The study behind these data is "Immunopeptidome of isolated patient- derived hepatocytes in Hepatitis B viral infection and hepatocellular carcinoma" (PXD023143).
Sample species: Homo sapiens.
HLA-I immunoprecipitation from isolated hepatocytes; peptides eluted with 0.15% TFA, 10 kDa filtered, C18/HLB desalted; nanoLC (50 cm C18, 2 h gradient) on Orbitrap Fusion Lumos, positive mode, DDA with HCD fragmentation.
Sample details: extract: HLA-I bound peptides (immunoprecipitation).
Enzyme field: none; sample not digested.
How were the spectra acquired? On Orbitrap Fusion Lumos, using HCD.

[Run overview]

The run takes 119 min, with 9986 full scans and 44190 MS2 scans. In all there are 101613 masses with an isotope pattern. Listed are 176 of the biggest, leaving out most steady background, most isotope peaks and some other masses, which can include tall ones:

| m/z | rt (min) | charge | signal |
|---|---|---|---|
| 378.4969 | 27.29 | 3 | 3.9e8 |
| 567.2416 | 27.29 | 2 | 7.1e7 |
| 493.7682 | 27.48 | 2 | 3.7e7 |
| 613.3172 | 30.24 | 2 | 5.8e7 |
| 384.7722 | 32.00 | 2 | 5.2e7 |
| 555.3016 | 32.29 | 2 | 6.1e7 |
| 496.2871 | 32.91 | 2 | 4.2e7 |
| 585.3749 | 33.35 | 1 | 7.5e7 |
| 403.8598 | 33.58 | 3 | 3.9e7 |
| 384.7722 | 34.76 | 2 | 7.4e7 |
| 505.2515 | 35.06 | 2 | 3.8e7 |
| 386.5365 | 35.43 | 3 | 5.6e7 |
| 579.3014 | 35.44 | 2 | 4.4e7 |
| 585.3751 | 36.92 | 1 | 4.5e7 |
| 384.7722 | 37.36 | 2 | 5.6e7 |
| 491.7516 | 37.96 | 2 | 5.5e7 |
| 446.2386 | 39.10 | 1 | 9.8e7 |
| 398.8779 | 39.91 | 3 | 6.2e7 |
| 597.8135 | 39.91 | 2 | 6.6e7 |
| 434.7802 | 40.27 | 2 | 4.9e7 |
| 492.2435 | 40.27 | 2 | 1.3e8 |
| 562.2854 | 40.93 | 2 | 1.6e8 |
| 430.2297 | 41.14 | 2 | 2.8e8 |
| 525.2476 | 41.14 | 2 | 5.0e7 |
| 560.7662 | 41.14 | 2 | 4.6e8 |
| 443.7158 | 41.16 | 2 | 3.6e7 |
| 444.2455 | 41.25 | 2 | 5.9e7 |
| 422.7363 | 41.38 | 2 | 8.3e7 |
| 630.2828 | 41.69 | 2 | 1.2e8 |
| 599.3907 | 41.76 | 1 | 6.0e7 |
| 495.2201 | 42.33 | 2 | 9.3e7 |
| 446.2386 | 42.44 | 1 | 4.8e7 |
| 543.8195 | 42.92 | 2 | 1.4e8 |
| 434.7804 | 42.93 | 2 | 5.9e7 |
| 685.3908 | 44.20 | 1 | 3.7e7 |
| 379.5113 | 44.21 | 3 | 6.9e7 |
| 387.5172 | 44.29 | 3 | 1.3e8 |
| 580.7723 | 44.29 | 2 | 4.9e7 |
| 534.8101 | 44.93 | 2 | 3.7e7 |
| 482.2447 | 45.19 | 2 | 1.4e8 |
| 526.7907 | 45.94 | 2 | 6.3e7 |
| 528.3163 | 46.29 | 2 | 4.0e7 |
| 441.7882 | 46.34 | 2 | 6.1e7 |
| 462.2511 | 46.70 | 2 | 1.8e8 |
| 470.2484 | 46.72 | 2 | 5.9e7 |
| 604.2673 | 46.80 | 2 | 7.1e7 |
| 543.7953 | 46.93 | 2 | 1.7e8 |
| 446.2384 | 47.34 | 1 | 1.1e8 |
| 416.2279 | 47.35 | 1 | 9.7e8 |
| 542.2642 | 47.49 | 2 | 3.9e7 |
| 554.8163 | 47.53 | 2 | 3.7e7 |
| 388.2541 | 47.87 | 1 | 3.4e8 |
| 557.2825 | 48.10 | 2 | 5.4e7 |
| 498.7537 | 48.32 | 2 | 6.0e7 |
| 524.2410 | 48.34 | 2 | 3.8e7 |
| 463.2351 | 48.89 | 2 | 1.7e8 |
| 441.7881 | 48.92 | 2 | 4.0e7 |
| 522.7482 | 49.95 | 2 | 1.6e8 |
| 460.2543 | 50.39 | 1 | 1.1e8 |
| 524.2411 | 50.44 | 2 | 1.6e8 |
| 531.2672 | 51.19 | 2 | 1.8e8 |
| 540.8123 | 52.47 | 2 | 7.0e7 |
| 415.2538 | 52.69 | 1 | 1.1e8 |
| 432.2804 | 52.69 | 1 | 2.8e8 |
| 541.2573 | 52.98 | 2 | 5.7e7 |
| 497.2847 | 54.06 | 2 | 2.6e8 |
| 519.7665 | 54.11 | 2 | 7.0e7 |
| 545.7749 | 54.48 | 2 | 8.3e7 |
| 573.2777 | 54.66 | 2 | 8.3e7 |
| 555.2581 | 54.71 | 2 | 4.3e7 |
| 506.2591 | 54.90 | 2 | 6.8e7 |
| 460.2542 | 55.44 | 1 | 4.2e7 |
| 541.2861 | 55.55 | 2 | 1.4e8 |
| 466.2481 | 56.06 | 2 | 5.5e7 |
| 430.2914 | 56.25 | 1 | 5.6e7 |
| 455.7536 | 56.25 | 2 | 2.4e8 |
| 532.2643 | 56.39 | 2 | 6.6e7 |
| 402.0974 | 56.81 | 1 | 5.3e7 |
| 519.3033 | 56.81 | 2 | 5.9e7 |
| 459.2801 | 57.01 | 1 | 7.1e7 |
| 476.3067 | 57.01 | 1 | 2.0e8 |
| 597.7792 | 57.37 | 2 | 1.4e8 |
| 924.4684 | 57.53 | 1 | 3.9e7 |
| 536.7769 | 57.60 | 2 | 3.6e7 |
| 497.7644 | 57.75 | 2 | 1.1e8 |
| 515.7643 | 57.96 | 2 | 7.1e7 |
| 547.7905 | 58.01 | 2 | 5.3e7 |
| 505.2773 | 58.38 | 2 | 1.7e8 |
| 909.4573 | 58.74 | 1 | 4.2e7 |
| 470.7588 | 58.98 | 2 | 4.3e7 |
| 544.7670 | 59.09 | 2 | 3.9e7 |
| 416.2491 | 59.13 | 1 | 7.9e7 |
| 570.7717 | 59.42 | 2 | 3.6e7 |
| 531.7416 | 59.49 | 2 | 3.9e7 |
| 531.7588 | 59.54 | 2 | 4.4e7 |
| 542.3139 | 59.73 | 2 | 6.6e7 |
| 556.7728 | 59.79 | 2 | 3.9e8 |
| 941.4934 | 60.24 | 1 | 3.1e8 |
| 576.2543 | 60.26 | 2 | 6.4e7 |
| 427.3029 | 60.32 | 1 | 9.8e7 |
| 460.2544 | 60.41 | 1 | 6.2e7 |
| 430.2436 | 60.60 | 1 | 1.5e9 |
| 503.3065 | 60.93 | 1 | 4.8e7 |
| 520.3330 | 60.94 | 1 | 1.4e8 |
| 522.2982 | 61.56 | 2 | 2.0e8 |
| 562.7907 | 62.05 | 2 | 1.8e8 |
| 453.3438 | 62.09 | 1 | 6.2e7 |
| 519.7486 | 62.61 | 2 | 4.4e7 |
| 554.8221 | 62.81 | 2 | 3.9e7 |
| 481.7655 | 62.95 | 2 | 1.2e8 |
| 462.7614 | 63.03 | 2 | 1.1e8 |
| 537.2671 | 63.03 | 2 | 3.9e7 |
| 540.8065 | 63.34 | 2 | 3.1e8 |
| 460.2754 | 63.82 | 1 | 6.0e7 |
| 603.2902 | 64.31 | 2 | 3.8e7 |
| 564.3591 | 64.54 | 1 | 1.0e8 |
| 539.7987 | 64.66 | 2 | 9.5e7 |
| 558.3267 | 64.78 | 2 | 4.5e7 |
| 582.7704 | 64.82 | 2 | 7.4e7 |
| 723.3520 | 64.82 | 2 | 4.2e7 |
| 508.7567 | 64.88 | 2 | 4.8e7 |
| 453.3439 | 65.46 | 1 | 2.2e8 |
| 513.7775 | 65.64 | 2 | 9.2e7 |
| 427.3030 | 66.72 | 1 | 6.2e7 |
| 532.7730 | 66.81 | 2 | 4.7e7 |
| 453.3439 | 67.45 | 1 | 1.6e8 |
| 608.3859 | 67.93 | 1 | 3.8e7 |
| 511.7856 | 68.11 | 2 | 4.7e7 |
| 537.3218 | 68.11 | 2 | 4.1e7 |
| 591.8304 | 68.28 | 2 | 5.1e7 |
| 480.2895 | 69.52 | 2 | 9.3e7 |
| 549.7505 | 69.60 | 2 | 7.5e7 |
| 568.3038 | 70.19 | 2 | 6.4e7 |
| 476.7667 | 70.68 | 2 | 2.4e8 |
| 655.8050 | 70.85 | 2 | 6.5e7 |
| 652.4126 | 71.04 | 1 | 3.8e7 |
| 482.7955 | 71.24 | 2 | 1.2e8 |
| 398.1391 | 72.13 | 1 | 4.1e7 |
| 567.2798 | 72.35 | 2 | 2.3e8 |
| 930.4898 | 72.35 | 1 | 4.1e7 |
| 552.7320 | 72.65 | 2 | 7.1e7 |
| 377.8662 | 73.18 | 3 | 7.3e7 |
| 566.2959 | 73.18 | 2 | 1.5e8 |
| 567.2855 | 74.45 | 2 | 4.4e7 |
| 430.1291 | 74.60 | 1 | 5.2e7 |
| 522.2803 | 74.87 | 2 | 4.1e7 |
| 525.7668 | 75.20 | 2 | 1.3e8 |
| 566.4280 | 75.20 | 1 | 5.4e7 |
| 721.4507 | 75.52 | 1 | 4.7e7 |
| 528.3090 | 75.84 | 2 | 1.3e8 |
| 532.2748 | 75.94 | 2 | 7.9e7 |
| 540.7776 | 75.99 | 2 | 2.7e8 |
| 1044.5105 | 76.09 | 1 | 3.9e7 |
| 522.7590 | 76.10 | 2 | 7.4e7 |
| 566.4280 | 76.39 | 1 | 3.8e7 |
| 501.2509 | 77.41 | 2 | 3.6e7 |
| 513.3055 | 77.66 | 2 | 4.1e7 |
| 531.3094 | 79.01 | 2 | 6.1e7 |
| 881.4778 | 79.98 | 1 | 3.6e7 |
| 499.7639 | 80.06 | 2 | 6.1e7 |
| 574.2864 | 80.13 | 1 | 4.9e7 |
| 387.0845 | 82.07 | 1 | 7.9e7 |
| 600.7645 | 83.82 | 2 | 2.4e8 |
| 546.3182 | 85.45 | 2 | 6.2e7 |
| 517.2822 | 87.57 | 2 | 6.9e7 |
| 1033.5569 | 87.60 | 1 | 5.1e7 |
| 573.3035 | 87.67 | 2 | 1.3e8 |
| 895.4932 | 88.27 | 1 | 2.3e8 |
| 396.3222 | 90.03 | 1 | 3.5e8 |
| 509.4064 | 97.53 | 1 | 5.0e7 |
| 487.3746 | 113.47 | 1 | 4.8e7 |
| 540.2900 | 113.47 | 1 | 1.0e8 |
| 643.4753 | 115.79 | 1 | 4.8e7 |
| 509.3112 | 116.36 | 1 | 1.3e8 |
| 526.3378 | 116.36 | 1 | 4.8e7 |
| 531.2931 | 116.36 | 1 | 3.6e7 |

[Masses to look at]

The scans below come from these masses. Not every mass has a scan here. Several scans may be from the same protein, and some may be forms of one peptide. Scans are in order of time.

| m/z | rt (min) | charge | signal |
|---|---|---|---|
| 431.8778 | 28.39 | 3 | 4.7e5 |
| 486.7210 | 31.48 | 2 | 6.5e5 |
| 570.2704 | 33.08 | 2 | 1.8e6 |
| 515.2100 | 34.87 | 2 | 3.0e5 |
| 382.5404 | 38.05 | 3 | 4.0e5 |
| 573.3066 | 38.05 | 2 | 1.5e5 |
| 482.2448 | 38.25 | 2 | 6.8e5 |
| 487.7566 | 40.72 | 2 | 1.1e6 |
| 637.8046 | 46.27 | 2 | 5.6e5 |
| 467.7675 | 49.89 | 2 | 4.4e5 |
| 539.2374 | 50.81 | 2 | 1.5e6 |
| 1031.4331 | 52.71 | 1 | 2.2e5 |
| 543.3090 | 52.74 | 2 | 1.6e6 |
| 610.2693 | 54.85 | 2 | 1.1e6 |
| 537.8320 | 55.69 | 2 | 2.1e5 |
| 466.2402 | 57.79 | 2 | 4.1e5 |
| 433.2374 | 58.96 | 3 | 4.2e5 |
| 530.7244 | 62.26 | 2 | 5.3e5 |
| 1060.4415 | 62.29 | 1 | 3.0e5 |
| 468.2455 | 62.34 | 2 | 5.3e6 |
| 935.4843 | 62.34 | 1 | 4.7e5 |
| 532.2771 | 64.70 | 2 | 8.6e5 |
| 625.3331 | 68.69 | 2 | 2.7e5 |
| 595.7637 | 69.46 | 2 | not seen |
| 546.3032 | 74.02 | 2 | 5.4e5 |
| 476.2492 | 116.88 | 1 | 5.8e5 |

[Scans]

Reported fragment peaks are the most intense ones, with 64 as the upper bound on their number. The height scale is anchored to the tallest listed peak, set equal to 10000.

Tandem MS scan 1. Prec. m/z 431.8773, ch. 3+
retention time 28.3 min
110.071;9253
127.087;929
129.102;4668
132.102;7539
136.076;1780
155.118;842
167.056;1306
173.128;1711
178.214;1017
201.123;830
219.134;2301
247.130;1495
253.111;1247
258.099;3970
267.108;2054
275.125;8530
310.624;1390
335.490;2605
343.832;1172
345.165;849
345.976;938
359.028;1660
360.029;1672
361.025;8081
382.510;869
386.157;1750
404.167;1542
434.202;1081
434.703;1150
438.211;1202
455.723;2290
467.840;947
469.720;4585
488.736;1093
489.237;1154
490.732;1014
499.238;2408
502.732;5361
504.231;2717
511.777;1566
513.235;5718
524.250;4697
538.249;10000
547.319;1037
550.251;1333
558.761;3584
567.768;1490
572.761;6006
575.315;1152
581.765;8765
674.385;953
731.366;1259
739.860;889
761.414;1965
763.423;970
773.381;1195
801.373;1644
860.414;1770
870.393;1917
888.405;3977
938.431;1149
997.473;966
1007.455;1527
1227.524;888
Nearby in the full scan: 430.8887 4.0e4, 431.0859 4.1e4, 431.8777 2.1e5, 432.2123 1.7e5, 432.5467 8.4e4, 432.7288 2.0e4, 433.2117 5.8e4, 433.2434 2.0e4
Annotated peaks: 538.249 (b9++) | 110.071 (H immonium) | 581.765 (b10++) | 275.125 (b2) | 132.102 (y1) | 572.761 (b10-H2O++) | 502.732 (b8++) | 219.134 (y2) | 267.108 (b4++) | 761.414 (y7) | 386.157 (b3-H2O) | 404.167 (b3) | 247.130 (a2) | 310.624 (b5++) | 438.211 (b7++) | 575.315 (y5) | 674.385 (y6) | 201.123 (y2-H2O)
Proposed peptide: HHEESVREASL (confidence 0.99)
Protein: Rhophilin-2 (RHPN2, Q8IUC4) (or a close relative)

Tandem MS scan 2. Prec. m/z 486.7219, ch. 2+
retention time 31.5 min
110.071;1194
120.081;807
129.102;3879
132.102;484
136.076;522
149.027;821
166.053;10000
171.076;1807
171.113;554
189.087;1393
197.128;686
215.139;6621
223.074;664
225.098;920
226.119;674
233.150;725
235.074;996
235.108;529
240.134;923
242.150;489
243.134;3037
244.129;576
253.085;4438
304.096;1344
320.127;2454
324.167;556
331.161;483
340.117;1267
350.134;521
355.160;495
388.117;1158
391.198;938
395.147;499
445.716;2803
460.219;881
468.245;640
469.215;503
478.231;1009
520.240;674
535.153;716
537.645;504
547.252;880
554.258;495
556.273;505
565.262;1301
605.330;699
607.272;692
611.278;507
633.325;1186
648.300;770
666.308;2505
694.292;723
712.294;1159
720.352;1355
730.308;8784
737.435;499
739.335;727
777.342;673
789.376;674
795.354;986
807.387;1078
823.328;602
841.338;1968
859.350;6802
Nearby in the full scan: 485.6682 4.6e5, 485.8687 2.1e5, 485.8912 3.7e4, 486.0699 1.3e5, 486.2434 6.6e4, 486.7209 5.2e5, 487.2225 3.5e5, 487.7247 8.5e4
Annotated peaks: 166.053 (y1) | 730.308 (y6) | 859.350 (y7) | 215.139 (a2) | 253.085 (y2) | 243.134 (b2) | 666.308 (y6-CH4SO) | 841.338 (y7-H2O) | 189.087 (y2-CH4SO) | 720.352 (b6) | 340.117 (y3) | 633.325 (b5) | 712.294 (y6-H2O) | 807.387 (b7) | 478.231 (int. KDFS) | 235.074 (y2-H2O) | 795.354 (y7-CH4SO) | 391.198 (int. KDF) | 120.081 (F immonium) | 605.330 (a5) | 520.240 (int. EKDF) | 789.376 (b7-H2O) | 468.245 (b4-H2O) | 244.129 (int. KD) | 235.108 (int. FS) | 350.134 (int. DFS)
Proposed peptide: LEKDFSSM[Oxidation] (confidence 0.99)
Protein: Large ribosomal subunit protein uL3 (RPL3, P39023)

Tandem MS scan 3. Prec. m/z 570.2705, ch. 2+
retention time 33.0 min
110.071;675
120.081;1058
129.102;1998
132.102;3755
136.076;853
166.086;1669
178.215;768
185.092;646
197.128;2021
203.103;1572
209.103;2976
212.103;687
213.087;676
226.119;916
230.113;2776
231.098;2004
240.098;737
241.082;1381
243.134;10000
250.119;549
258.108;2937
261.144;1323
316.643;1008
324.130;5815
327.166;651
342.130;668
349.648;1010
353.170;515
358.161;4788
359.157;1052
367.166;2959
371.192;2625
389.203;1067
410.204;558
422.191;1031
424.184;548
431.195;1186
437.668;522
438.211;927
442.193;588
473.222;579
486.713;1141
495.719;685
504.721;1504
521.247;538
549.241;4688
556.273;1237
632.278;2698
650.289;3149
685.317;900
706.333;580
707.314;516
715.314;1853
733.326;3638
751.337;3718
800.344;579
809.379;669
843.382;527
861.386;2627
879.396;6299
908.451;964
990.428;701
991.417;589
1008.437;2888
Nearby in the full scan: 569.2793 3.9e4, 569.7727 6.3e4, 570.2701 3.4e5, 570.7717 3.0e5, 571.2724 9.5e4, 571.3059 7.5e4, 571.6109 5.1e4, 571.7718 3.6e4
Annotated peaks: 243.134 (y2-H2O) | 879.396 (b8) | 324.130 (b3) | 549.241 (b5) | 132.102 (y1) | 751.337 (b7) | 733.326 (b7-H2O) | 650.289 (b6) | 209.103 (b2) | 367.166 (b7-H2O++) | 258.108 (int. QE) | 1008.437 (b9) | 230.113 (int. QT) | 632.278 (b6-H2O) | 861.386 (b8-H2O) | 371.192 (y3-H2O) | 203.103 (int. TT) | 504.721 (b9++) | 261.144 (y2) | 556.273 (int. PQTTQ) | 431.195 (b8-H2O++) | 389.203 (y3) | 359.157 (int. TQE) | 316.643 (b6-H2O++) | 226.119 (int. PQ) | 685.317 (int. PQTTQE) | 240.098 (int. QE-H2O) | 990.428 (b9-H2O) | 212.103 (int. QT-H2O) | 495.719 (b9-H2O++) | 213.087 (int. DP) | 110.071 (H immonium) | 327.166 (int. PQT) | 185.092 (int. DP-CO) | 991.417 (b9-NH3) | 442.193 (int. DPQT) | 473.222 (y4-NH3) | 521.247 (a5)
Proposed peptide: AHDPQTTQEL (confidence 0.99)
Protein: Tetratricopeptide repeat protein 38 (TTC38, Q5R3I4)

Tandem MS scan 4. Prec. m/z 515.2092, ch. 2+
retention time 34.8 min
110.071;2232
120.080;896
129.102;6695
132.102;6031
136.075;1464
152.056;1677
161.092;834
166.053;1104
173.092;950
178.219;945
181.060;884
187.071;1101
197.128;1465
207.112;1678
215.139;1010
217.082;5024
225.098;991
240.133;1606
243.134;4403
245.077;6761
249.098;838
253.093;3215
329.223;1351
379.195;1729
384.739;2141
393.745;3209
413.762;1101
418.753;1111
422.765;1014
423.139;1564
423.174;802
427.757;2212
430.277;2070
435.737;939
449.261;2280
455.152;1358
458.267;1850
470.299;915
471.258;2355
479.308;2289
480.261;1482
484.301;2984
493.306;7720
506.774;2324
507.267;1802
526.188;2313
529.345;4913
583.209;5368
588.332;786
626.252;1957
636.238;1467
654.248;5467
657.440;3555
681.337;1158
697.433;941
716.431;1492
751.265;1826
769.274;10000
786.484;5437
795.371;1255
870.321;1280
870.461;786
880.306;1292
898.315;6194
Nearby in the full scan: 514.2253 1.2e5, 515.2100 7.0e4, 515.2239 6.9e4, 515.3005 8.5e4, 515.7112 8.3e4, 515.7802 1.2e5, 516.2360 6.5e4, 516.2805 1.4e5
Annotated peaks: 769.274 (b8) | 898.315 (b9) | 132.102 (y1) | 654.248 (b7) | 583.209 (b6) | 243.134 (y2-H2O) | 253.093 (b2) | 526.188 (b5) | 110.071 (H immonium) | 626.252 (a7) | 751.265 (b8-H2O) | 636.238 (b7-H2O) | 455.152 (b4) | 880.306 (b9-H2O) | 870.321 (a9) | 225.098 (a2)
Proposed peptide: DHSDAGADEL (confidence 0.99)
Protein: Protein SET (SET, Q01105) (or a close relative)

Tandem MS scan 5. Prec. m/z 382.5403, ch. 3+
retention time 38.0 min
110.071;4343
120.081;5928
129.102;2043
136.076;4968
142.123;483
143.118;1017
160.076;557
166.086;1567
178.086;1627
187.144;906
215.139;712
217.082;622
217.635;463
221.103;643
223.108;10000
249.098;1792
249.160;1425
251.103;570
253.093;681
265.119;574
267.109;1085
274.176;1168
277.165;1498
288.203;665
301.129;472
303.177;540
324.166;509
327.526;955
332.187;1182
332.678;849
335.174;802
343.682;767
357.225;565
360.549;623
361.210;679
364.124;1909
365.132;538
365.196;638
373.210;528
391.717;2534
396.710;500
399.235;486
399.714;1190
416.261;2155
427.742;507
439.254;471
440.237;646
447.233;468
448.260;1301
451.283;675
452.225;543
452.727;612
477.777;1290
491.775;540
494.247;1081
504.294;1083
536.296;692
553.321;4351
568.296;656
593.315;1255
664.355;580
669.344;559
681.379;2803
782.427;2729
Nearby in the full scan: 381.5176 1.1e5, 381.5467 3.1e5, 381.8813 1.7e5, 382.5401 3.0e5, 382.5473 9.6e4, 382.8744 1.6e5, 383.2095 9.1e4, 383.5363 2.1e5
Annotated peaks: 223.108 (a2) | 136.076 (Y immonium) | 553.321 (y4) | 110.071 (H immonium) | 681.379 (y5) | 782.427 (y6) | 391.717 (y6++) | 416.261 (y3) | 277.165 (y4++) | 448.260 (y7++) | 187.144 (int. LT-CO) | 332.678 (y5-NH3++) | 215.139 (int. LT) | 536.296 (y4-NH3) | 288.203 (y2) | 664.355 (y5-NH3) | 251.103 (b2) | 399.235 (y3-NH3) | 439.254 (y7-H2O++)
Proposed peptide: SYLTQHQRI (confidence 0.99)
Protein: Zinc finger protein 264 (ZNF264, O43296) (or a close relative)

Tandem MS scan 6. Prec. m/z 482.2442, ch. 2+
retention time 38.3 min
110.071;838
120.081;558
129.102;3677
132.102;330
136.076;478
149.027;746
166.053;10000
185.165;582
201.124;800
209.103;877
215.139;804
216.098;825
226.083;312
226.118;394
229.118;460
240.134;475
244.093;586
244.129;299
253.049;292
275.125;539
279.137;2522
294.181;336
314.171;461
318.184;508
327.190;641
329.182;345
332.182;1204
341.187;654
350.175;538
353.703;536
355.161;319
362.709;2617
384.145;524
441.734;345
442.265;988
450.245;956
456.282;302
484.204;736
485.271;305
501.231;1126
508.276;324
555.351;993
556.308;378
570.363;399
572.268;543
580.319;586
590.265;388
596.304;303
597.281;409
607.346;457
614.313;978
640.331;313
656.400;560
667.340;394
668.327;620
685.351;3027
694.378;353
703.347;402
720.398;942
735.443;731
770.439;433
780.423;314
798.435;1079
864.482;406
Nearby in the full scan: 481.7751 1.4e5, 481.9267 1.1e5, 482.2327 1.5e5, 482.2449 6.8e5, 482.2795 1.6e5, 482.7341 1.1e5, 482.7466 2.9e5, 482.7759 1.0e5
Annotated peaks: 166.053 (y1) | 685.351 (b6) | 279.137 (y2) | 501.231 (b4) | 798.435 (b7) | 442.265 (int. KEIA) | 614.313 (b5) | 450.245 (precursor-CH4SO++) | 720.398 (y6) | 216.098 (a2) | 215.139 (y2-CH4SO) | 484.204 (b4-NH3) | 668.327 (b6-NH3) | 244.093 (b2) | 656.400 (y6-CH4SO) | 350.175 (y3) | 314.171 (int. EIA) | 770.439 (a7) | 667.340 (b6-H2O) | 355.161 (b3-NH3) | 780.423 (b7-H2O) | 226.083 (b2-H2O) | 596.304 (b5-H2O)
Proposed peptide: NEKEIALM[Oxidation] (confidence 0.99)
Protein: Kynureninase (KYNU, Q16719)
Further peaks fit a co-eluting peptide: VEKVVDKF (2+, m/z 482.28): 229.118 (b2) | 294.181 (y2) | 456.282 (b4) | 508.276 (y4) | 555.351 (b5) | 607.346 (y5) | 735.443 (y6) | 864.482 (y7)

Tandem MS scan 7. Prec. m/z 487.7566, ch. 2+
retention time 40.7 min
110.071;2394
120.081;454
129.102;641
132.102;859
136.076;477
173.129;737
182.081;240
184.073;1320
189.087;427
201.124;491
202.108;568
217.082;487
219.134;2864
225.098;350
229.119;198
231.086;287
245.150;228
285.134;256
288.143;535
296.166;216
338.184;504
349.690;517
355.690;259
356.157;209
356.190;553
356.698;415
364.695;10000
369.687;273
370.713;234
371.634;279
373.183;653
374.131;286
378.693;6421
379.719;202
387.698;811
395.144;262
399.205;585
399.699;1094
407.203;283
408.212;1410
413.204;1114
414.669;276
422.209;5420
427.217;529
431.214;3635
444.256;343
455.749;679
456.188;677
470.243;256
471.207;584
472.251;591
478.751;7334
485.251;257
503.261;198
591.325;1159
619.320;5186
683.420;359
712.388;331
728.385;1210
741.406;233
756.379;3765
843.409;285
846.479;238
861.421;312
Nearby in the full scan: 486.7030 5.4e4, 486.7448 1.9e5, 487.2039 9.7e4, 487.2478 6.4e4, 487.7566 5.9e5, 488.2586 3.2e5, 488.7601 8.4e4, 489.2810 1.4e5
Annotated peaks: 478.751 (precursor-H2O++) | 378.693 (b6++) | 422.209 (b7++) | 619.320 (b5) | 756.379 (b6) | 219.134 (y2) | 110.071 (H immonium) | 728.385 (a6) | 591.325 (a5) | 413.204 (b7-H2O++) | 132.102 (y1) | 373.183 (b3) | 472.251 (b4) | 356.190 (y3) | 338.184 (y3-H2O) | 201.124 (y2-H2O) | 217.082 (b2) | 120.081 (F immonium) | 189.087 (a2) | 225.098 (int. HS) | 444.256 (a4) | 843.409 (b7) | 369.687 (b6-H2O++) | 485.251 (y4-H2O) | 285.134 (int. FH) | 370.713 (y6-H2O++) | 741.406 (y6-NH3) | 356.157 (b3-NH3) | 379.719 (y6++) | 503.261 (y4)
Proposed peptide: SERVFHSL (confidence 0.99)
Protein: Cholesteryl ester transfer protein (CETP, P11597)

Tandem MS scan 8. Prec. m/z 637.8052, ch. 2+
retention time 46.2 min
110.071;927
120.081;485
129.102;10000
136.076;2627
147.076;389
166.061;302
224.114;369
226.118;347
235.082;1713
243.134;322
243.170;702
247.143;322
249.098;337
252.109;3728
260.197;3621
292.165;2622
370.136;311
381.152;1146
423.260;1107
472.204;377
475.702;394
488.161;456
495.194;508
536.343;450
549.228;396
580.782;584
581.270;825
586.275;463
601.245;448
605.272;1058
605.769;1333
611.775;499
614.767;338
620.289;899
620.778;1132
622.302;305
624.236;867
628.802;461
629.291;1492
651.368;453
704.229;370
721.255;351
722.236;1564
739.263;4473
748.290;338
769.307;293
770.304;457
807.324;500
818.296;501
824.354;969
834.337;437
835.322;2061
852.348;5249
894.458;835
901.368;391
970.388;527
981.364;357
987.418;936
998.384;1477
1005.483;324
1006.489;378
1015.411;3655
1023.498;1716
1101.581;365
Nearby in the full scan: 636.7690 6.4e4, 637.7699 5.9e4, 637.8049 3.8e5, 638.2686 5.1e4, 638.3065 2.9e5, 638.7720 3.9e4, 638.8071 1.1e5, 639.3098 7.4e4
Annotated peaks: 852.348 (b7) | 739.263 (b6) | 252.109 (b2) | 1015.411 (b8) | 260.197 (y2) | 136.076 (Y immonium) | 292.165 (int. YK) | 835.322 (b7-NH3) | 1023.498 (y8) | 235.082 (b2-NH3) | 722.236 (b6-NH3) | 629.291 (precursor-NH3++) | 998.384 (b8-NH3) | 381.152 (b3) | 423.260 (y3) | 824.354 (a7) | 987.418 (a8) | 110.071 (H immonium) | 624.236 (b5) | 894.458 (y7) | 243.170 (y2-NH3) | 580.782 (y9++) | 495.194 (b4) | 628.802 (precursor-H2O++) | 488.161 (int. ENED) | 651.368 (y5) | 536.343 (y4) | 834.337 (b7-H2O) | 1006.489 (y8-H2O M+1) | 472.204 (int. NEDI) | 224.114 (a2) | 721.255 (b6-H2O) | 1005.483 (y8-H2O) | 370.136 (b6++)
Proposed peptide: NHENEDIYKL (confidence 0.99)
Protein: Importin subunit alpha-3 (KPNA4, O00629)

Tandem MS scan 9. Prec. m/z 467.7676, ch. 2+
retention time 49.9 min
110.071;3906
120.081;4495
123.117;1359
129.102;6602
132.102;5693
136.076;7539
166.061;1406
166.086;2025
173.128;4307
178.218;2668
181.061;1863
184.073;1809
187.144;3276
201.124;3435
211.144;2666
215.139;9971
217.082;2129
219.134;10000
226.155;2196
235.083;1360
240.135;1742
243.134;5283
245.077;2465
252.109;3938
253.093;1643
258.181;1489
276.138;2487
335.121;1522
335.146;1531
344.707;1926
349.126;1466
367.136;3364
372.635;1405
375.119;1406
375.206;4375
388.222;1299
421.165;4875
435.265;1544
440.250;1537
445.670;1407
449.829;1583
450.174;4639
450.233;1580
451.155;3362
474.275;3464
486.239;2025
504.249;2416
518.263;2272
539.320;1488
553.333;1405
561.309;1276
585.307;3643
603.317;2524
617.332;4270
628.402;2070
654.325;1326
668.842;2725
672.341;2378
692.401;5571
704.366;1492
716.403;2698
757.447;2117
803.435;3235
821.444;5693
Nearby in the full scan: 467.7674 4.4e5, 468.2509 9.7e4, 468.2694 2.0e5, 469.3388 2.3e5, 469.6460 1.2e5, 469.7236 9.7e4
Annotated peaks: 219.134 (y2) | 215.139 (a2) | 132.102 (y1) | 821.444 (y7) | 692.401 (y6) | 243.134 (b2) | 375.206 (int. M[Oxidation]KV) | 617.332 (b5) | 474.275 (int. M[Oxidation]KVV) | 201.124 (y2-H2O) | 803.435 (b7) | 716.403 (b6) | 504.249 (int. EM[Oxidation]KV) | 518.263 (b4) | 757.447 (y7-CH4SO) | 628.402 (y6-CH4SO) | 553.333 (b5-CH4SO)
Proposed peptide: IEM[Oxidation]KVVSL (confidence 0.99)
Protein: Rhophilin-2 (RHPN2, Q8IUC4) (or a close relative)

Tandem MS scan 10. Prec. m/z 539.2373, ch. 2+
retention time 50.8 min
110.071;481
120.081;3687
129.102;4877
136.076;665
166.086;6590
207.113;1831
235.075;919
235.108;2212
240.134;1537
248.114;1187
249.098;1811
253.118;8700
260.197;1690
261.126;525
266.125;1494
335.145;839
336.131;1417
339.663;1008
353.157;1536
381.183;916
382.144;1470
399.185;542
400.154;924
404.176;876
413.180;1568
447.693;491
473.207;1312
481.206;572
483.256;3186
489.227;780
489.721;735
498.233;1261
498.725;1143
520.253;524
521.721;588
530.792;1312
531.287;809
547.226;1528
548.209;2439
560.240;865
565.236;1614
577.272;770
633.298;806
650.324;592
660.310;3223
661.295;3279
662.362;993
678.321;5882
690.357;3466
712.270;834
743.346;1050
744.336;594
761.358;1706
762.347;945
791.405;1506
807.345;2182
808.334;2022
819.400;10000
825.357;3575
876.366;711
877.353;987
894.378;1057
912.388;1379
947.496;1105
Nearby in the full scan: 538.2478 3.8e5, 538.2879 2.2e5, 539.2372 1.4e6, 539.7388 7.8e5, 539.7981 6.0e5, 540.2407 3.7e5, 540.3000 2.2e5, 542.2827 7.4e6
Annotated peaks: 253.118 (y2) | 166.086 (y1) | 678.321 (b6) | 120.081 (F immonium) | 825.357 (b7) | 661.295 (b6-NH3) | 660.310 (b6-H2O) | 548.209 (b5-NH3) | 235.108 (y2-H2O) | 807.345 (b7-H2O) | 808.334 (b7-NH3) | 249.098 (b2-NH3) | 761.358 (b7-CH4SO) | 565.236 (b5) | 413.180 (b7++) | 353.157 (b3) | 547.226 (b5-H2O) | 266.125 (b2) | 382.144 (y3-H2O) | 336.131 (b3-NH3) | 912.388 (b8) | 473.207 (int. PDLM[Oxidation]) | 248.114 (b2-H2O) | 894.378 (b8-H2O) | 339.663 (b6++) | 400.154 (y3) | 235.075 (int. M[Oxidation]S) | 404.176 (b7-H2O++) | 560.240 (int. PDLM[Oxidation]S) | 335.145 (b3-H2O) | 650.324 (a6) | 261.126 (int. LM[Oxidation]) | 447.693 (b8-H2O++) | 110.071 (H immonium)
Proposed peptide: QHSPDLM[Oxidation]SF (confidence 0.99)
Protein: E3 ubiquitin-protein ligase FANCL (FANCL, Q9NW38)

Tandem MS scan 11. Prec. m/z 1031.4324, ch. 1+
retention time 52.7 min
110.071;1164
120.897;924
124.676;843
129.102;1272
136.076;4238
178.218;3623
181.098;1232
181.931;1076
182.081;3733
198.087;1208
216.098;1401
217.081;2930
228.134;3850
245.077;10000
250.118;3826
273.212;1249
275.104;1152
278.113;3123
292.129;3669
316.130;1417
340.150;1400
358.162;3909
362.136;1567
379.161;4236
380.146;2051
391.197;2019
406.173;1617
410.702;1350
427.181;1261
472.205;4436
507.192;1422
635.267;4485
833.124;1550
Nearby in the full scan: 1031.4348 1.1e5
Annotated peaks: 245.077 (b2) | 635.267 (b5) | 472.205 (b4) | 136.076 (Y immonium) | 379.161 (y3-H2O) | 358.162 (b3) | 228.134 (int. IN) | 250.118 (int. NY-CO) | 182.081 (y1) | 292.129 (int. YQ) | 278.113 (int. NY) | 217.081 (a2) | 391.197 (int. INY) | 406.173 (int. NYQ) | 216.098 (int. QS) | 198.087 (int. QS-H2O)
Proposed peptide: DEINYQSY (confidence 0.99)
Protein: Adenylate cyclase type 1 (ADCY1, Q08828)

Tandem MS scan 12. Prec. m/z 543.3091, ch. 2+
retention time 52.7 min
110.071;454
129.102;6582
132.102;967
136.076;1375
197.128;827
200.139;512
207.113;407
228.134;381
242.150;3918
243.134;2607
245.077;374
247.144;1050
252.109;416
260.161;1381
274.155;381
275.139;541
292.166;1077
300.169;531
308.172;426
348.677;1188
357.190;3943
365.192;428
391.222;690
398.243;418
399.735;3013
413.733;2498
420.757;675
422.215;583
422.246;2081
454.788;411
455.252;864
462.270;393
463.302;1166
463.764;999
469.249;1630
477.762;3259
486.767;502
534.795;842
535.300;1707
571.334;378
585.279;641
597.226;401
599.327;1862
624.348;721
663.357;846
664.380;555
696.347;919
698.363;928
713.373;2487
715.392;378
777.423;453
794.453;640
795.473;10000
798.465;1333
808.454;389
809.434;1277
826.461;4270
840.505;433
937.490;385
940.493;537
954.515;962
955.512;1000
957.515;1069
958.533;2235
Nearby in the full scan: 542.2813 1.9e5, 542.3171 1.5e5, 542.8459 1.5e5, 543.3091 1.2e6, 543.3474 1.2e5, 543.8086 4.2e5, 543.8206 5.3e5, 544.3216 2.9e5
Annotated peaks: 826.461 (b7) | 357.190 (b6++) | 242.150 (y2-H2O) | 477.762 (b8++) | 243.134 (y2-NH3) | 413.733 (b7++) | 713.373 (b6) | 599.327 (b5) | 469.249 (b8-NH3++) | 260.161 (y2) | 136.076 (Y immonium) | 798.465 (a7) | 809.434 (b7-NH3) | 348.677 (b6-NH3++) | 292.166 (b2) | 957.515 (y8) | 955.512 (b8 M+1) | 132.102 (y1) | 954.515 (b8) | 696.347 (b6-NH3) | 534.795 (precursor-NH3++) | 624.348 (y5) | 794.453 (y7) | 422.215 (int. GLHN) | 275.139 (b2-NH3) | 940.493 (y8-NH3) | 300.169 (b5++) | 200.139 (int. NI-CO) | 110.071 (H immonium) | 777.423 (y7-NH3) | 365.192 (int. LHN) | 308.172 (int. GLH) | 252.109 (int. HN) | 462.270 (b4) | 808.454 (b7-H2O) | 937.490 (b8-NH3) | 228.134 (int. NI) | 274.155 (b2-H2O) | 571.334 (a5)
Proposed peptide: KYGLHNIQI (confidence 0.99)
Protein: Cholesteryl ester transfer protein (CETP, P11597)

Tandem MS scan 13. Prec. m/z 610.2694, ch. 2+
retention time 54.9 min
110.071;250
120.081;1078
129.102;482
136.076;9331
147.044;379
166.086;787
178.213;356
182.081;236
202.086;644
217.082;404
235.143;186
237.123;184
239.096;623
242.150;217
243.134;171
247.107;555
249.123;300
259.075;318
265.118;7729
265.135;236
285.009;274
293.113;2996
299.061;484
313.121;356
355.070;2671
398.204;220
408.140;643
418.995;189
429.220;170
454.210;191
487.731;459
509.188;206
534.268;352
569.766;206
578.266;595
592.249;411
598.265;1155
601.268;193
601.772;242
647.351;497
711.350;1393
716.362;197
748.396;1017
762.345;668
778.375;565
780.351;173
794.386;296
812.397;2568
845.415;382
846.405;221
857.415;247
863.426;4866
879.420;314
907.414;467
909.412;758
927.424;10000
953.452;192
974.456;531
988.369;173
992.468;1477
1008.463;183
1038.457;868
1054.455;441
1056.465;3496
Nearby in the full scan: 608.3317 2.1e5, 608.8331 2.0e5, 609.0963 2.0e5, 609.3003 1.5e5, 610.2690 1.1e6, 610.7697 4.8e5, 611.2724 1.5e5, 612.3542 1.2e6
Annotated peaks: 927.424 (y7) | 136.076 (Y immonium) | 265.118 (a2) | 863.426 (y7-CH4SO) | 1056.465 (y8) | 293.113 (b2) | 812.397 (y6) | 992.468 (y8-CH4SO) | 711.350 (y5) | 598.265 (y4) | 120.081 (F immonium) | 748.396 (y6-CH4SO) | 1038.457 (y8-H2O) | 166.086 (y1) | 909.412 (y7-H2O) | 408.140 (b3) | 578.266 (precursor-CH4SO++) | 778.375 (b6) | 647.351 (y5-CH4SO) | 907.414 (b7) | 1054.455 (b8) | 217.082 (int. DT) | 313.121 (y2) | 534.268 (y4-CH4SO) | 879.420 (a7) | 249.123 (y2-CH4SO) | 794.386 (y6-H2O) | 601.772 (precursor-H2O++ M+1) | 509.188 (b4) | 601.268 (precursor-H2O++) | 454.210 (b7++)
Proposed peptide: YEDTLREM[Oxidation]F (confidence 0.99)
Protein: Paired amphipathic helix protein Sin3b (SIN3B, O75182)

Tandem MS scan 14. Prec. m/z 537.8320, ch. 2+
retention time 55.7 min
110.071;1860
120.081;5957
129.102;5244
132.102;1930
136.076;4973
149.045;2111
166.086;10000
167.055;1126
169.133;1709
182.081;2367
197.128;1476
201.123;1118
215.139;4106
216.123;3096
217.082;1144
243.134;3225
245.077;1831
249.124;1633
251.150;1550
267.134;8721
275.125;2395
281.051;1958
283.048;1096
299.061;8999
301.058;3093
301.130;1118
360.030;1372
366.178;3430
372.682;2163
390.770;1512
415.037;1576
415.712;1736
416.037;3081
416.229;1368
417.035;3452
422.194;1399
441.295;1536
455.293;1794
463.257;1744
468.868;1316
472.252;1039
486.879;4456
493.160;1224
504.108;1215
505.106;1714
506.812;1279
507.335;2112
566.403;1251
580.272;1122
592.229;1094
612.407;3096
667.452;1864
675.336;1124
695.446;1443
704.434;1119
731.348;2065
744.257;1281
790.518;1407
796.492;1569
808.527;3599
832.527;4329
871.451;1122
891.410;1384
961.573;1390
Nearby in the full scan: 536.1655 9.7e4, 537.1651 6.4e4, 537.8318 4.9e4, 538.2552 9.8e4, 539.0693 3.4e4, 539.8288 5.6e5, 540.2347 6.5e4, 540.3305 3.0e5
Annotated peaks: 166.086 (y1) | 267.134 (y2) | 120.081 (F immonium) | 832.527 (y7) | 215.139 (a2) | 808.527 (b7) | 243.134 (b2) | 612.407 (b5) | 455.293 (b8++) | 463.257 (y4) | 249.124 (y2-H2O) | 790.518 (b7-H2O) | 961.573 (y8) | 704.434 (y6)
Proposed peptide: LEKKLPVTF (confidence 0.99)
Protein: Intersectin-1 (ITSN1, Q15811) (or a close relative)

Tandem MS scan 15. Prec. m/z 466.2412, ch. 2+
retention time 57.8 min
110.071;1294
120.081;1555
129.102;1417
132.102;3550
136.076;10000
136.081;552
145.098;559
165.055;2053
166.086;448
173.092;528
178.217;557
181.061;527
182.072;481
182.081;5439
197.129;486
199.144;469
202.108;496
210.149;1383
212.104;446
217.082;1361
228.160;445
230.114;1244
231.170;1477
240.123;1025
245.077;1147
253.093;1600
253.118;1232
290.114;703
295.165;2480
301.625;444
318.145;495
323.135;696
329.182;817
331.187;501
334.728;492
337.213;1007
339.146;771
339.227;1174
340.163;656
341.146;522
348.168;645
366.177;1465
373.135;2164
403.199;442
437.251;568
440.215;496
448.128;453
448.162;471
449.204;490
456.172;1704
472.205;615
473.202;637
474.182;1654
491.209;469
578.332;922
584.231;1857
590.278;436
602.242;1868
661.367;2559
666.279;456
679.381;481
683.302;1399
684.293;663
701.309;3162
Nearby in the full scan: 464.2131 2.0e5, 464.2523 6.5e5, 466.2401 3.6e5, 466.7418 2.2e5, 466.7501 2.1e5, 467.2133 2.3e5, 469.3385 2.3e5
Annotated peaks: 132.102 (y1) | 701.309 (b6) | 373.135 (b3) | 602.242 (b5) | 584.231 (b5-H2O) | 456.172 (b4-H2O) | 474.182 (b4) | 231.170 (y2) | 683.302 (b6-H2O) | 217.082 (a2) | 245.077 (b2) | 329.182 (int. TQV)
Proposed peptide: DEQTQVVL (confidence 0.60) / DEQTQVVI (confidence 0.35)
These differ only by I and L, which have the same mass.
Protein: Importin subunit alpha-3 (KPNA4, O00629) (or a close relative)

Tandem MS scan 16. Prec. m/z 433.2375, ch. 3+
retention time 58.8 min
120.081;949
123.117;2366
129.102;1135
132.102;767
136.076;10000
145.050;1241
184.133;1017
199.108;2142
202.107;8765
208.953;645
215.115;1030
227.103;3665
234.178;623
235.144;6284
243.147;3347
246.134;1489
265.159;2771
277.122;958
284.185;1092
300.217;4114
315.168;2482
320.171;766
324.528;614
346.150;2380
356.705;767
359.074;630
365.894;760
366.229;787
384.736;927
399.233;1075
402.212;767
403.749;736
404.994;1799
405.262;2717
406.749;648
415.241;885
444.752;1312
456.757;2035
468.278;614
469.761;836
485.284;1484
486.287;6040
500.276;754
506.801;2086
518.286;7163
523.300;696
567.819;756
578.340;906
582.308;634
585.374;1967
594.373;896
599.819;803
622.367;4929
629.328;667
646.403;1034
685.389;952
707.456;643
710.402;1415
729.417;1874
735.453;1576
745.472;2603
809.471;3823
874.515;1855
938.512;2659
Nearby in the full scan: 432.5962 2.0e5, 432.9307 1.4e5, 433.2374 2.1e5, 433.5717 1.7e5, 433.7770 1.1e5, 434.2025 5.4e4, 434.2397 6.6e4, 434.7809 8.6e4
Annotated peaks: 136.076 (Y immonium) | 518.286 (y8++) | 235.144 (a2) | 486.287 (y8-CH4SO++) | 809.471 (y6) | 938.512 (y7) | 745.472 (y6-CH4SO) | 874.515 (y7-CH4SO) | 710.402 (y5) | 646.403 (y5-CH4SO) | 120.081 (F immonium) | 469.761 (y7++) | 599.819 (y9++) | 567.819 (y9-CH4SO++) | 582.308 (y4)
Proposed peptide: VYPEVKRLM[Oxidation]F (confidence 0.99)
Protein: Cytochrome P450 26A1 (CYP26A1, O43174)

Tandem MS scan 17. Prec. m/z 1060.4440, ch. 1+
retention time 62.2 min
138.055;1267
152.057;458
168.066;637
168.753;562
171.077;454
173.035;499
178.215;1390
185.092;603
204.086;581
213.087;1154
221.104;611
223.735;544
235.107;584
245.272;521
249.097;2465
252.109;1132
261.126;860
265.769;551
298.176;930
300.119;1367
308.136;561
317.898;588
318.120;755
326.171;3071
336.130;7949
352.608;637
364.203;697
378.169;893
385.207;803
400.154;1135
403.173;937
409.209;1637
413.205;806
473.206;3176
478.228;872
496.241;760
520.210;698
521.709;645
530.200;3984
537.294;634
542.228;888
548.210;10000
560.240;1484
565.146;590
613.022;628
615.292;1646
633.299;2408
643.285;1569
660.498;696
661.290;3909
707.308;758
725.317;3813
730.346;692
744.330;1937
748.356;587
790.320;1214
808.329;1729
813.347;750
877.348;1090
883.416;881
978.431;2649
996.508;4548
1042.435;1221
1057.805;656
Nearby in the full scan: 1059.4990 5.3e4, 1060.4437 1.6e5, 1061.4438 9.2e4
Relative to scan 10, the neutral mass is about 17.02 Da lighter. Shared peaks include scan 10's y3. Moved by the same mass: scan 10's b2 to 249.097, b3 to 336.130, b5 to 548.210, b6 to 661.290, b7 to 808.329.
Annotated peaks: 548.210 (b5) | 336.130 (b3) | 530.200 (b5-H2O) | 661.290 (b6) | 725.317 (y6) | 473.206 (int. PDLM[Oxidation]) | 326.171 (int. PDL) | 249.097 (b2) | 633.299 (a6) | 744.330 (b7-CH4SO) | 808.329 (b7) | 643.285 (b6-H2O) | 560.240 (int. PDLM[Oxidation]S) | 300.119 (int. SPD) | 1042.435 (precursor-H2O) | 790.320 (b7-H2O) | 213.087 (int. PD) | 400.154 (y3) | 877.348 (b8-H2O) | 261.126 (int. LM[Oxidation]) | 413.205 (int. SPDL) | 707.308 (y6-H2O) | 221.104 (a2) | 185.092 (int. SP) | 748.356 (y7-CH4SO) | 235.107 (y2-H2O) | 308.136 (a3)
Proposed peptide: [Gln->pyro-Glu]-QHSPDLM[Oxidation]SF (confidence 0.99)
Protein: E3 ubiquitin-protein ligase FANCL (FANCL, Q9NW38)

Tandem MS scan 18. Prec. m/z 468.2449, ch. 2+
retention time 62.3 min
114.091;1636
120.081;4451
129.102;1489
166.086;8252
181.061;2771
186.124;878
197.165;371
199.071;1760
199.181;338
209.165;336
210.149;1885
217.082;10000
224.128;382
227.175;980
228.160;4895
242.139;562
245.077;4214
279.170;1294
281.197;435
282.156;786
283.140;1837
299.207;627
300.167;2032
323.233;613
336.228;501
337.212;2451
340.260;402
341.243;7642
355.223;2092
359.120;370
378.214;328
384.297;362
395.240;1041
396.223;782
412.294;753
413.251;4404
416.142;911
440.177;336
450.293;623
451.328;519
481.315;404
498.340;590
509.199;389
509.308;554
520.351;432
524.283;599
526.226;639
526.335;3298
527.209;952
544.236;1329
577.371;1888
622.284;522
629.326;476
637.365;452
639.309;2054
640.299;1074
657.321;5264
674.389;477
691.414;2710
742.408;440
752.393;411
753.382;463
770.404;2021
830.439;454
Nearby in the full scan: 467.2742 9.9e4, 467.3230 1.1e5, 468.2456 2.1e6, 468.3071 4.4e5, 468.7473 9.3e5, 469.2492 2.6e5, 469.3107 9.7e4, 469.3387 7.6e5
Annotated peaks: 217.082 (a2) | 166.086 (y1) | 657.321 (b6) | 120.081 (F immonium) | 413.251 (int. NGKI) | 245.077 (b2) | 691.414 (y6) | 639.309 (b6-H2O) | 300.167 (int. NGK) | 770.404 (b7) | 577.371 (y5) | 544.236 (b5) | 279.170 (y2) | 640.299 (b6-NH3) | 227.175 (int. IL) | 527.209 (b5-NH3) | 416.142 (b4) | 186.124 (int. GK) | 412.294 (int. GKIL) | 526.226 (b5-H2O) | 299.207 (int. GKI) | 674.389 (y6-NH3) | 629.326 (a6) | 753.382 (b7-NH3) | 742.408 (a7) | 520.351 (y4) | 752.393 (b7-H2O) | 359.120 (b3) | 199.181 (int. IL-CO)
Proposed peptide: DENGKILF (confidence 0.99)
Protein: Aldo-keto reductase family 1 member C2 (AKR1C2, P52895) (or a close relative)

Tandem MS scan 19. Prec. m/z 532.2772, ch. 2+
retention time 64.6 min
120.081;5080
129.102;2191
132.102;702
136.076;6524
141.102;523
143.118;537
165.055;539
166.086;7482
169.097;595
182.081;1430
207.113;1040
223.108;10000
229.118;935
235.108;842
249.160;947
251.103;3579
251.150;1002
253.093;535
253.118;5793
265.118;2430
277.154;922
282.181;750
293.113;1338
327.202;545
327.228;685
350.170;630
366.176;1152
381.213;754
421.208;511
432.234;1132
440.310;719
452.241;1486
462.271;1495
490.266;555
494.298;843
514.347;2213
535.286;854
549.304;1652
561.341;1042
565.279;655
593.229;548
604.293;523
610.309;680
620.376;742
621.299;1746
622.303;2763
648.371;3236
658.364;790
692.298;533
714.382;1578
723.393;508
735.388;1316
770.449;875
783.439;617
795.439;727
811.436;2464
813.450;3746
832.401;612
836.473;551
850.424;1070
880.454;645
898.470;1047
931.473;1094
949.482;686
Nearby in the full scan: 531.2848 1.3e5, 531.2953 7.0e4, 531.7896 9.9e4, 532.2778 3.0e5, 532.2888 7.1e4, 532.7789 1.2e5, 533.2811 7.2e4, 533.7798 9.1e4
Annotated peaks: 223.108 (a2) | 166.086 (y1) | 136.076 (Y immonium) | 253.118 (y2) | 120.081 (F immonium) | 813.450 (y7) | 251.103 (b2) | 648.371 (b6) | 811.436 (b7) | 714.382 (y6) | 462.271 (int. KGIY) | 898.470 (b8) | 249.160 (int. IY-CO) | 277.154 (int. IY) | 535.286 (b5) | 235.108 (y2-H2O) | 620.376 (a6) | 795.439 (y7-H2O) | 880.454 (b8-H2O) | 350.170 (b3) | 783.439 (a7) | 421.208 (int. GIYS)
Proposed peptide: SYVKGIYSF (confidence 0.99)
Protein: Tetratricopeptide repeat protein 38 (TTC38, Q5R3I4)

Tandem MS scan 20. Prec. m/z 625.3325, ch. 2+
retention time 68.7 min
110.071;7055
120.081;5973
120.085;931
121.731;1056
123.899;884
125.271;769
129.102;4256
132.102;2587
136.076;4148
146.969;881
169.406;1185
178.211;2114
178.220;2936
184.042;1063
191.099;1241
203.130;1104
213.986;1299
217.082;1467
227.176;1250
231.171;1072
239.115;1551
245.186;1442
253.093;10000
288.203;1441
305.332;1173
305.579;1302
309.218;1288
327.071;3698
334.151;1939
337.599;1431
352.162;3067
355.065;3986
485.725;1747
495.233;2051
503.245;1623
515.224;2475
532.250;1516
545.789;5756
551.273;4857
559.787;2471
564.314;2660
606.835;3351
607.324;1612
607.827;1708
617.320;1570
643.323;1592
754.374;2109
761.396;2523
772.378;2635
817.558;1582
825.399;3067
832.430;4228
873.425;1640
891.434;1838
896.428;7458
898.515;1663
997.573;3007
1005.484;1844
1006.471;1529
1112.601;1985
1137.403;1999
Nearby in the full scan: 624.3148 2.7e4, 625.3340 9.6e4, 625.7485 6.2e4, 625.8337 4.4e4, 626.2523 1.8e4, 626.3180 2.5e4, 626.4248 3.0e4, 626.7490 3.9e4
Annotated peaks: 253.093 (b2) | 110.071 (H immonium) | 120.081 (F immonium) | 551.273 (b9-NH3++) | 136.076 (Y immonium) | 352.162 (b3) | 997.573 (y8) | 772.378 (b6-H2O) | 132.102 (y1) | 515.224 (b4) | 559.787 (b9++) | 1112.601 (y9) | 334.151 (b3-H2O) | 1005.484 (b8) | 891.434 (b7) | 898.515 (y7) | 873.425 (b7-H2O) | 503.245 (b8++) | 643.323 (b5) | 245.186 (y2) | 227.176 (y2-H2O)
Proposed peptide: HDVYKFTNLL (confidence 0.99)
Protein: Kynureninase (KYNU, Q16719)

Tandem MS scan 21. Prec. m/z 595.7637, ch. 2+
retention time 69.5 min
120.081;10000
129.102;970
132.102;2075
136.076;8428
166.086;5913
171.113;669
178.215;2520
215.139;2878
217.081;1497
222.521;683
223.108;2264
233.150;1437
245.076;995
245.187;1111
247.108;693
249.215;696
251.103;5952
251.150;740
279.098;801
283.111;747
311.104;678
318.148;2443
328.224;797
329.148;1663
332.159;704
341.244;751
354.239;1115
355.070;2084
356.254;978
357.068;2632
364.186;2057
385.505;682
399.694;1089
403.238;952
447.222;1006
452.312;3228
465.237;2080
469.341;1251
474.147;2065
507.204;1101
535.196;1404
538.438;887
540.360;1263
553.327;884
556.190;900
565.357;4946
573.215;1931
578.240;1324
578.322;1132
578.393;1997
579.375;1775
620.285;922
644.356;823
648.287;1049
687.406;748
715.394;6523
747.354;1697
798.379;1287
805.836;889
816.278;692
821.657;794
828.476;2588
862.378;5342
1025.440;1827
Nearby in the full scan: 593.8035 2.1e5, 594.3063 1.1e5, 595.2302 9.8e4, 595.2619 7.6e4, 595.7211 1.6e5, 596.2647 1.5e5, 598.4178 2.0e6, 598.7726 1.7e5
Annotated peaks: 120.081 (F immonium) | 136.076 (Y immonium) | 166.086 (y1) | 862.378 (b7) | 1025.440 (b8) | 747.354 (b6) | 329.148 (y2) | 535.196 (b4) | 798.379 (b7-CH4SO) | 507.204 (a4) | 648.287 (b5) | 620.285 (a5) | 283.111 (a2) | 247.108 (b2-CH4SO) | 311.104 (b2)
Proposed peptide: M[Oxidation]YSHLVDYF (confidence 0.99)
Protein: Guanine nucleotide-binding protein G(q) subunit alpha (GNAQ, P50148)

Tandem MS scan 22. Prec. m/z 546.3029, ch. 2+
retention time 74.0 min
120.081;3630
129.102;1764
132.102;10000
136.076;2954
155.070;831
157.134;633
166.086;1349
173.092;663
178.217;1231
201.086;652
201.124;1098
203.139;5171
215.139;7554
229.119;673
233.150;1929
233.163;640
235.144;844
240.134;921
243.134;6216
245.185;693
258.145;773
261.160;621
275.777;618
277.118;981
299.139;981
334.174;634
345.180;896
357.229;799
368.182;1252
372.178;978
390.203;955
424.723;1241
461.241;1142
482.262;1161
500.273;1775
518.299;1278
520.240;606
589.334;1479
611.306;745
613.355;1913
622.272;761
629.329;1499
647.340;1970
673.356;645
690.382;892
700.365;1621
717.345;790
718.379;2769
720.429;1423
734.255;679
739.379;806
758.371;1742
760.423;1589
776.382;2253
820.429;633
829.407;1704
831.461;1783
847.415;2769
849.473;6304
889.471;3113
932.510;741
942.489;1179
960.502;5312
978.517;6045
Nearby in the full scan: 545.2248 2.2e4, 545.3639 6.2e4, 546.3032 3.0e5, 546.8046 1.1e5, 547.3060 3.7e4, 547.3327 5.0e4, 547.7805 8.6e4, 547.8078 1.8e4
Annotated peaks: 132.102 (y1) | 215.139 (a2) | 849.473 (y7) | 243.134 (b2) | 978.517 (y8) | 960.502 (b8) | 203.139 (y2) | 120.081 (F immonium) | 889.471 (b7) | 613.355 (b5) | 831.461 (y7-H2O) | 500.273 (b4) | 760.423 (b6) | 720.429 (y6) | 518.299 (int. EKLF) | 942.489 (b8-H2O) | 482.262 (b4-H2O) | 461.241 (y4-H2O) | 277.118 (int. FE) | 372.178 (b3) | 390.203 (int. LFE) | 240.134 (int. EK-H2O) | 258.145 (int. EK) | 932.510 (a8) | 173.092 (int. EA-CO) | 201.086 (int. EA) | 233.163 (int. LF-CO) | 261.160 (int. LF)
Proposed peptide: IEEKLFEAL (confidence 0.99)
Protein: tRNA pseudouridine(38/39) synthase (PUS3, Q9BZE2)

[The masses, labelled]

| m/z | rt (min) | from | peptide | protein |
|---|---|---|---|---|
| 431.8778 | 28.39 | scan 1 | HHEESVREASL | RHPN2 (or a close relative) |
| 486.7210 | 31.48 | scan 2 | LEKDFSSM[Oxidation] | RPL3 |
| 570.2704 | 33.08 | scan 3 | AHDPQTTQEL | TTC38 |
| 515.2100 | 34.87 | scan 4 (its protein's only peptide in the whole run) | DHSDAGADEL | SET (or a close relative) (rests on one peptide) |
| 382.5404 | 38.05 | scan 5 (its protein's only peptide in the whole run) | SYLTQHQRI | ZNF264 (or a close relative) (rests on one peptide) |
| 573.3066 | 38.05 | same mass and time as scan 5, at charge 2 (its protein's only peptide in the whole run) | SYLTQHQRI | ZNF264 (or a close relative) (rests on one peptide) |
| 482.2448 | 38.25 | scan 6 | NEKEIALM[Oxidation] | KYNU |
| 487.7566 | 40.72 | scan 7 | SERVFHSL | CETP |
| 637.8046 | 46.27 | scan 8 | NHENEDIYKL | KPNA4 |
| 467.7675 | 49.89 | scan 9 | IEM[Oxidation]KVVSL | RHPN2 (or a close relative) |
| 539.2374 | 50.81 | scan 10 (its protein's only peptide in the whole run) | QHSPDLM[Oxidation]SF | FANCL (rests on one peptide) |
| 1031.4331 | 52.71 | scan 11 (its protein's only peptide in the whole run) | DEINYQSY | ADCY1 (rests on one peptide) |
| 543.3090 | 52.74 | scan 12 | KYGLHNIQI | CETP |
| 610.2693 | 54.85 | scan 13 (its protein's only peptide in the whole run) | YEDTLREM[Oxidation]F | SIN3B (rests on one peptide) |
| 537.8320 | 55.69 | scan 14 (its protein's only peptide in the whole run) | LEKKLPVTF | ITSN1 (or a close relative) (rests on one peptide) |
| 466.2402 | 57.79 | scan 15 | DEQTQVVL (I or L uncertain) | KPNA4 (or a close relative) |
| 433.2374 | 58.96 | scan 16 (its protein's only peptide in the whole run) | VYPEVKRLM[Oxidation]F | CYP26A1 (rests on one peptide) |
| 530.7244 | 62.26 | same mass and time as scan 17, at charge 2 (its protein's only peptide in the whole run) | [Gln->pyro-Glu]-QHSPDLM[Oxidation]SF | FANCL (rests on one peptide) |
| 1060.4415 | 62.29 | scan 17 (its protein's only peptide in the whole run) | [Gln->pyro-Glu]-QHSPDLM[Oxidation]SF | FANCL (rests on one peptide) |
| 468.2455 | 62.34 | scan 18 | DENGKILF | AKR1C2 (or a close relative) |
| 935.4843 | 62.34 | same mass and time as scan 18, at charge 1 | DENGKILF | AKR1C2 (or a close relative) |
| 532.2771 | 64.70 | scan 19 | SYVKGIYSF | TTC38 |
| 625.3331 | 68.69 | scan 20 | HDVYKFTNLL | KYNU |
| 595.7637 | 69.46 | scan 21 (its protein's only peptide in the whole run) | M[Oxidation]YSHLVDYF | GNAQ (rests on one peptide) |
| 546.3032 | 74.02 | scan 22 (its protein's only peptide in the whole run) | IEEKLFEAL | PUS3 (rests on one peptide) |
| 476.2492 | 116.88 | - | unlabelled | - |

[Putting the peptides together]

- Scans 1 and 9: 2 peptides of Rhophilin-2 (RHPN2, Q8IUC4). These scans cover residues 419-429 and 586-593 of its 686 residues. Each could also come from a close relative.
- Scans 3 and 19: 2 peptides of Tetratricopeptide repeat protein 38 (TTC38, Q5R3I4). These scans cover residues 180-188 and 343-352 of its 469 residues.
- Scans 6 and 20: 2 peptides of Kynureninase (KYNU, Q16719). These scans cover residues 127-134 and 445-454 of its 465 residues.
- Scans 7 and 12: 2 peptides of Cholesteryl ester transfer protein (CETP, P11597). These scans cover residues 73-81 and 283-290 of its 493 residues.
- Scans 8 and 15: 2 peptides of Importin subunit alpha-3 (KPNA4, O00629). These scans cover residues 316-323 and 467-476 of its 521 residues. 1 of the peptides could also come from a close relative.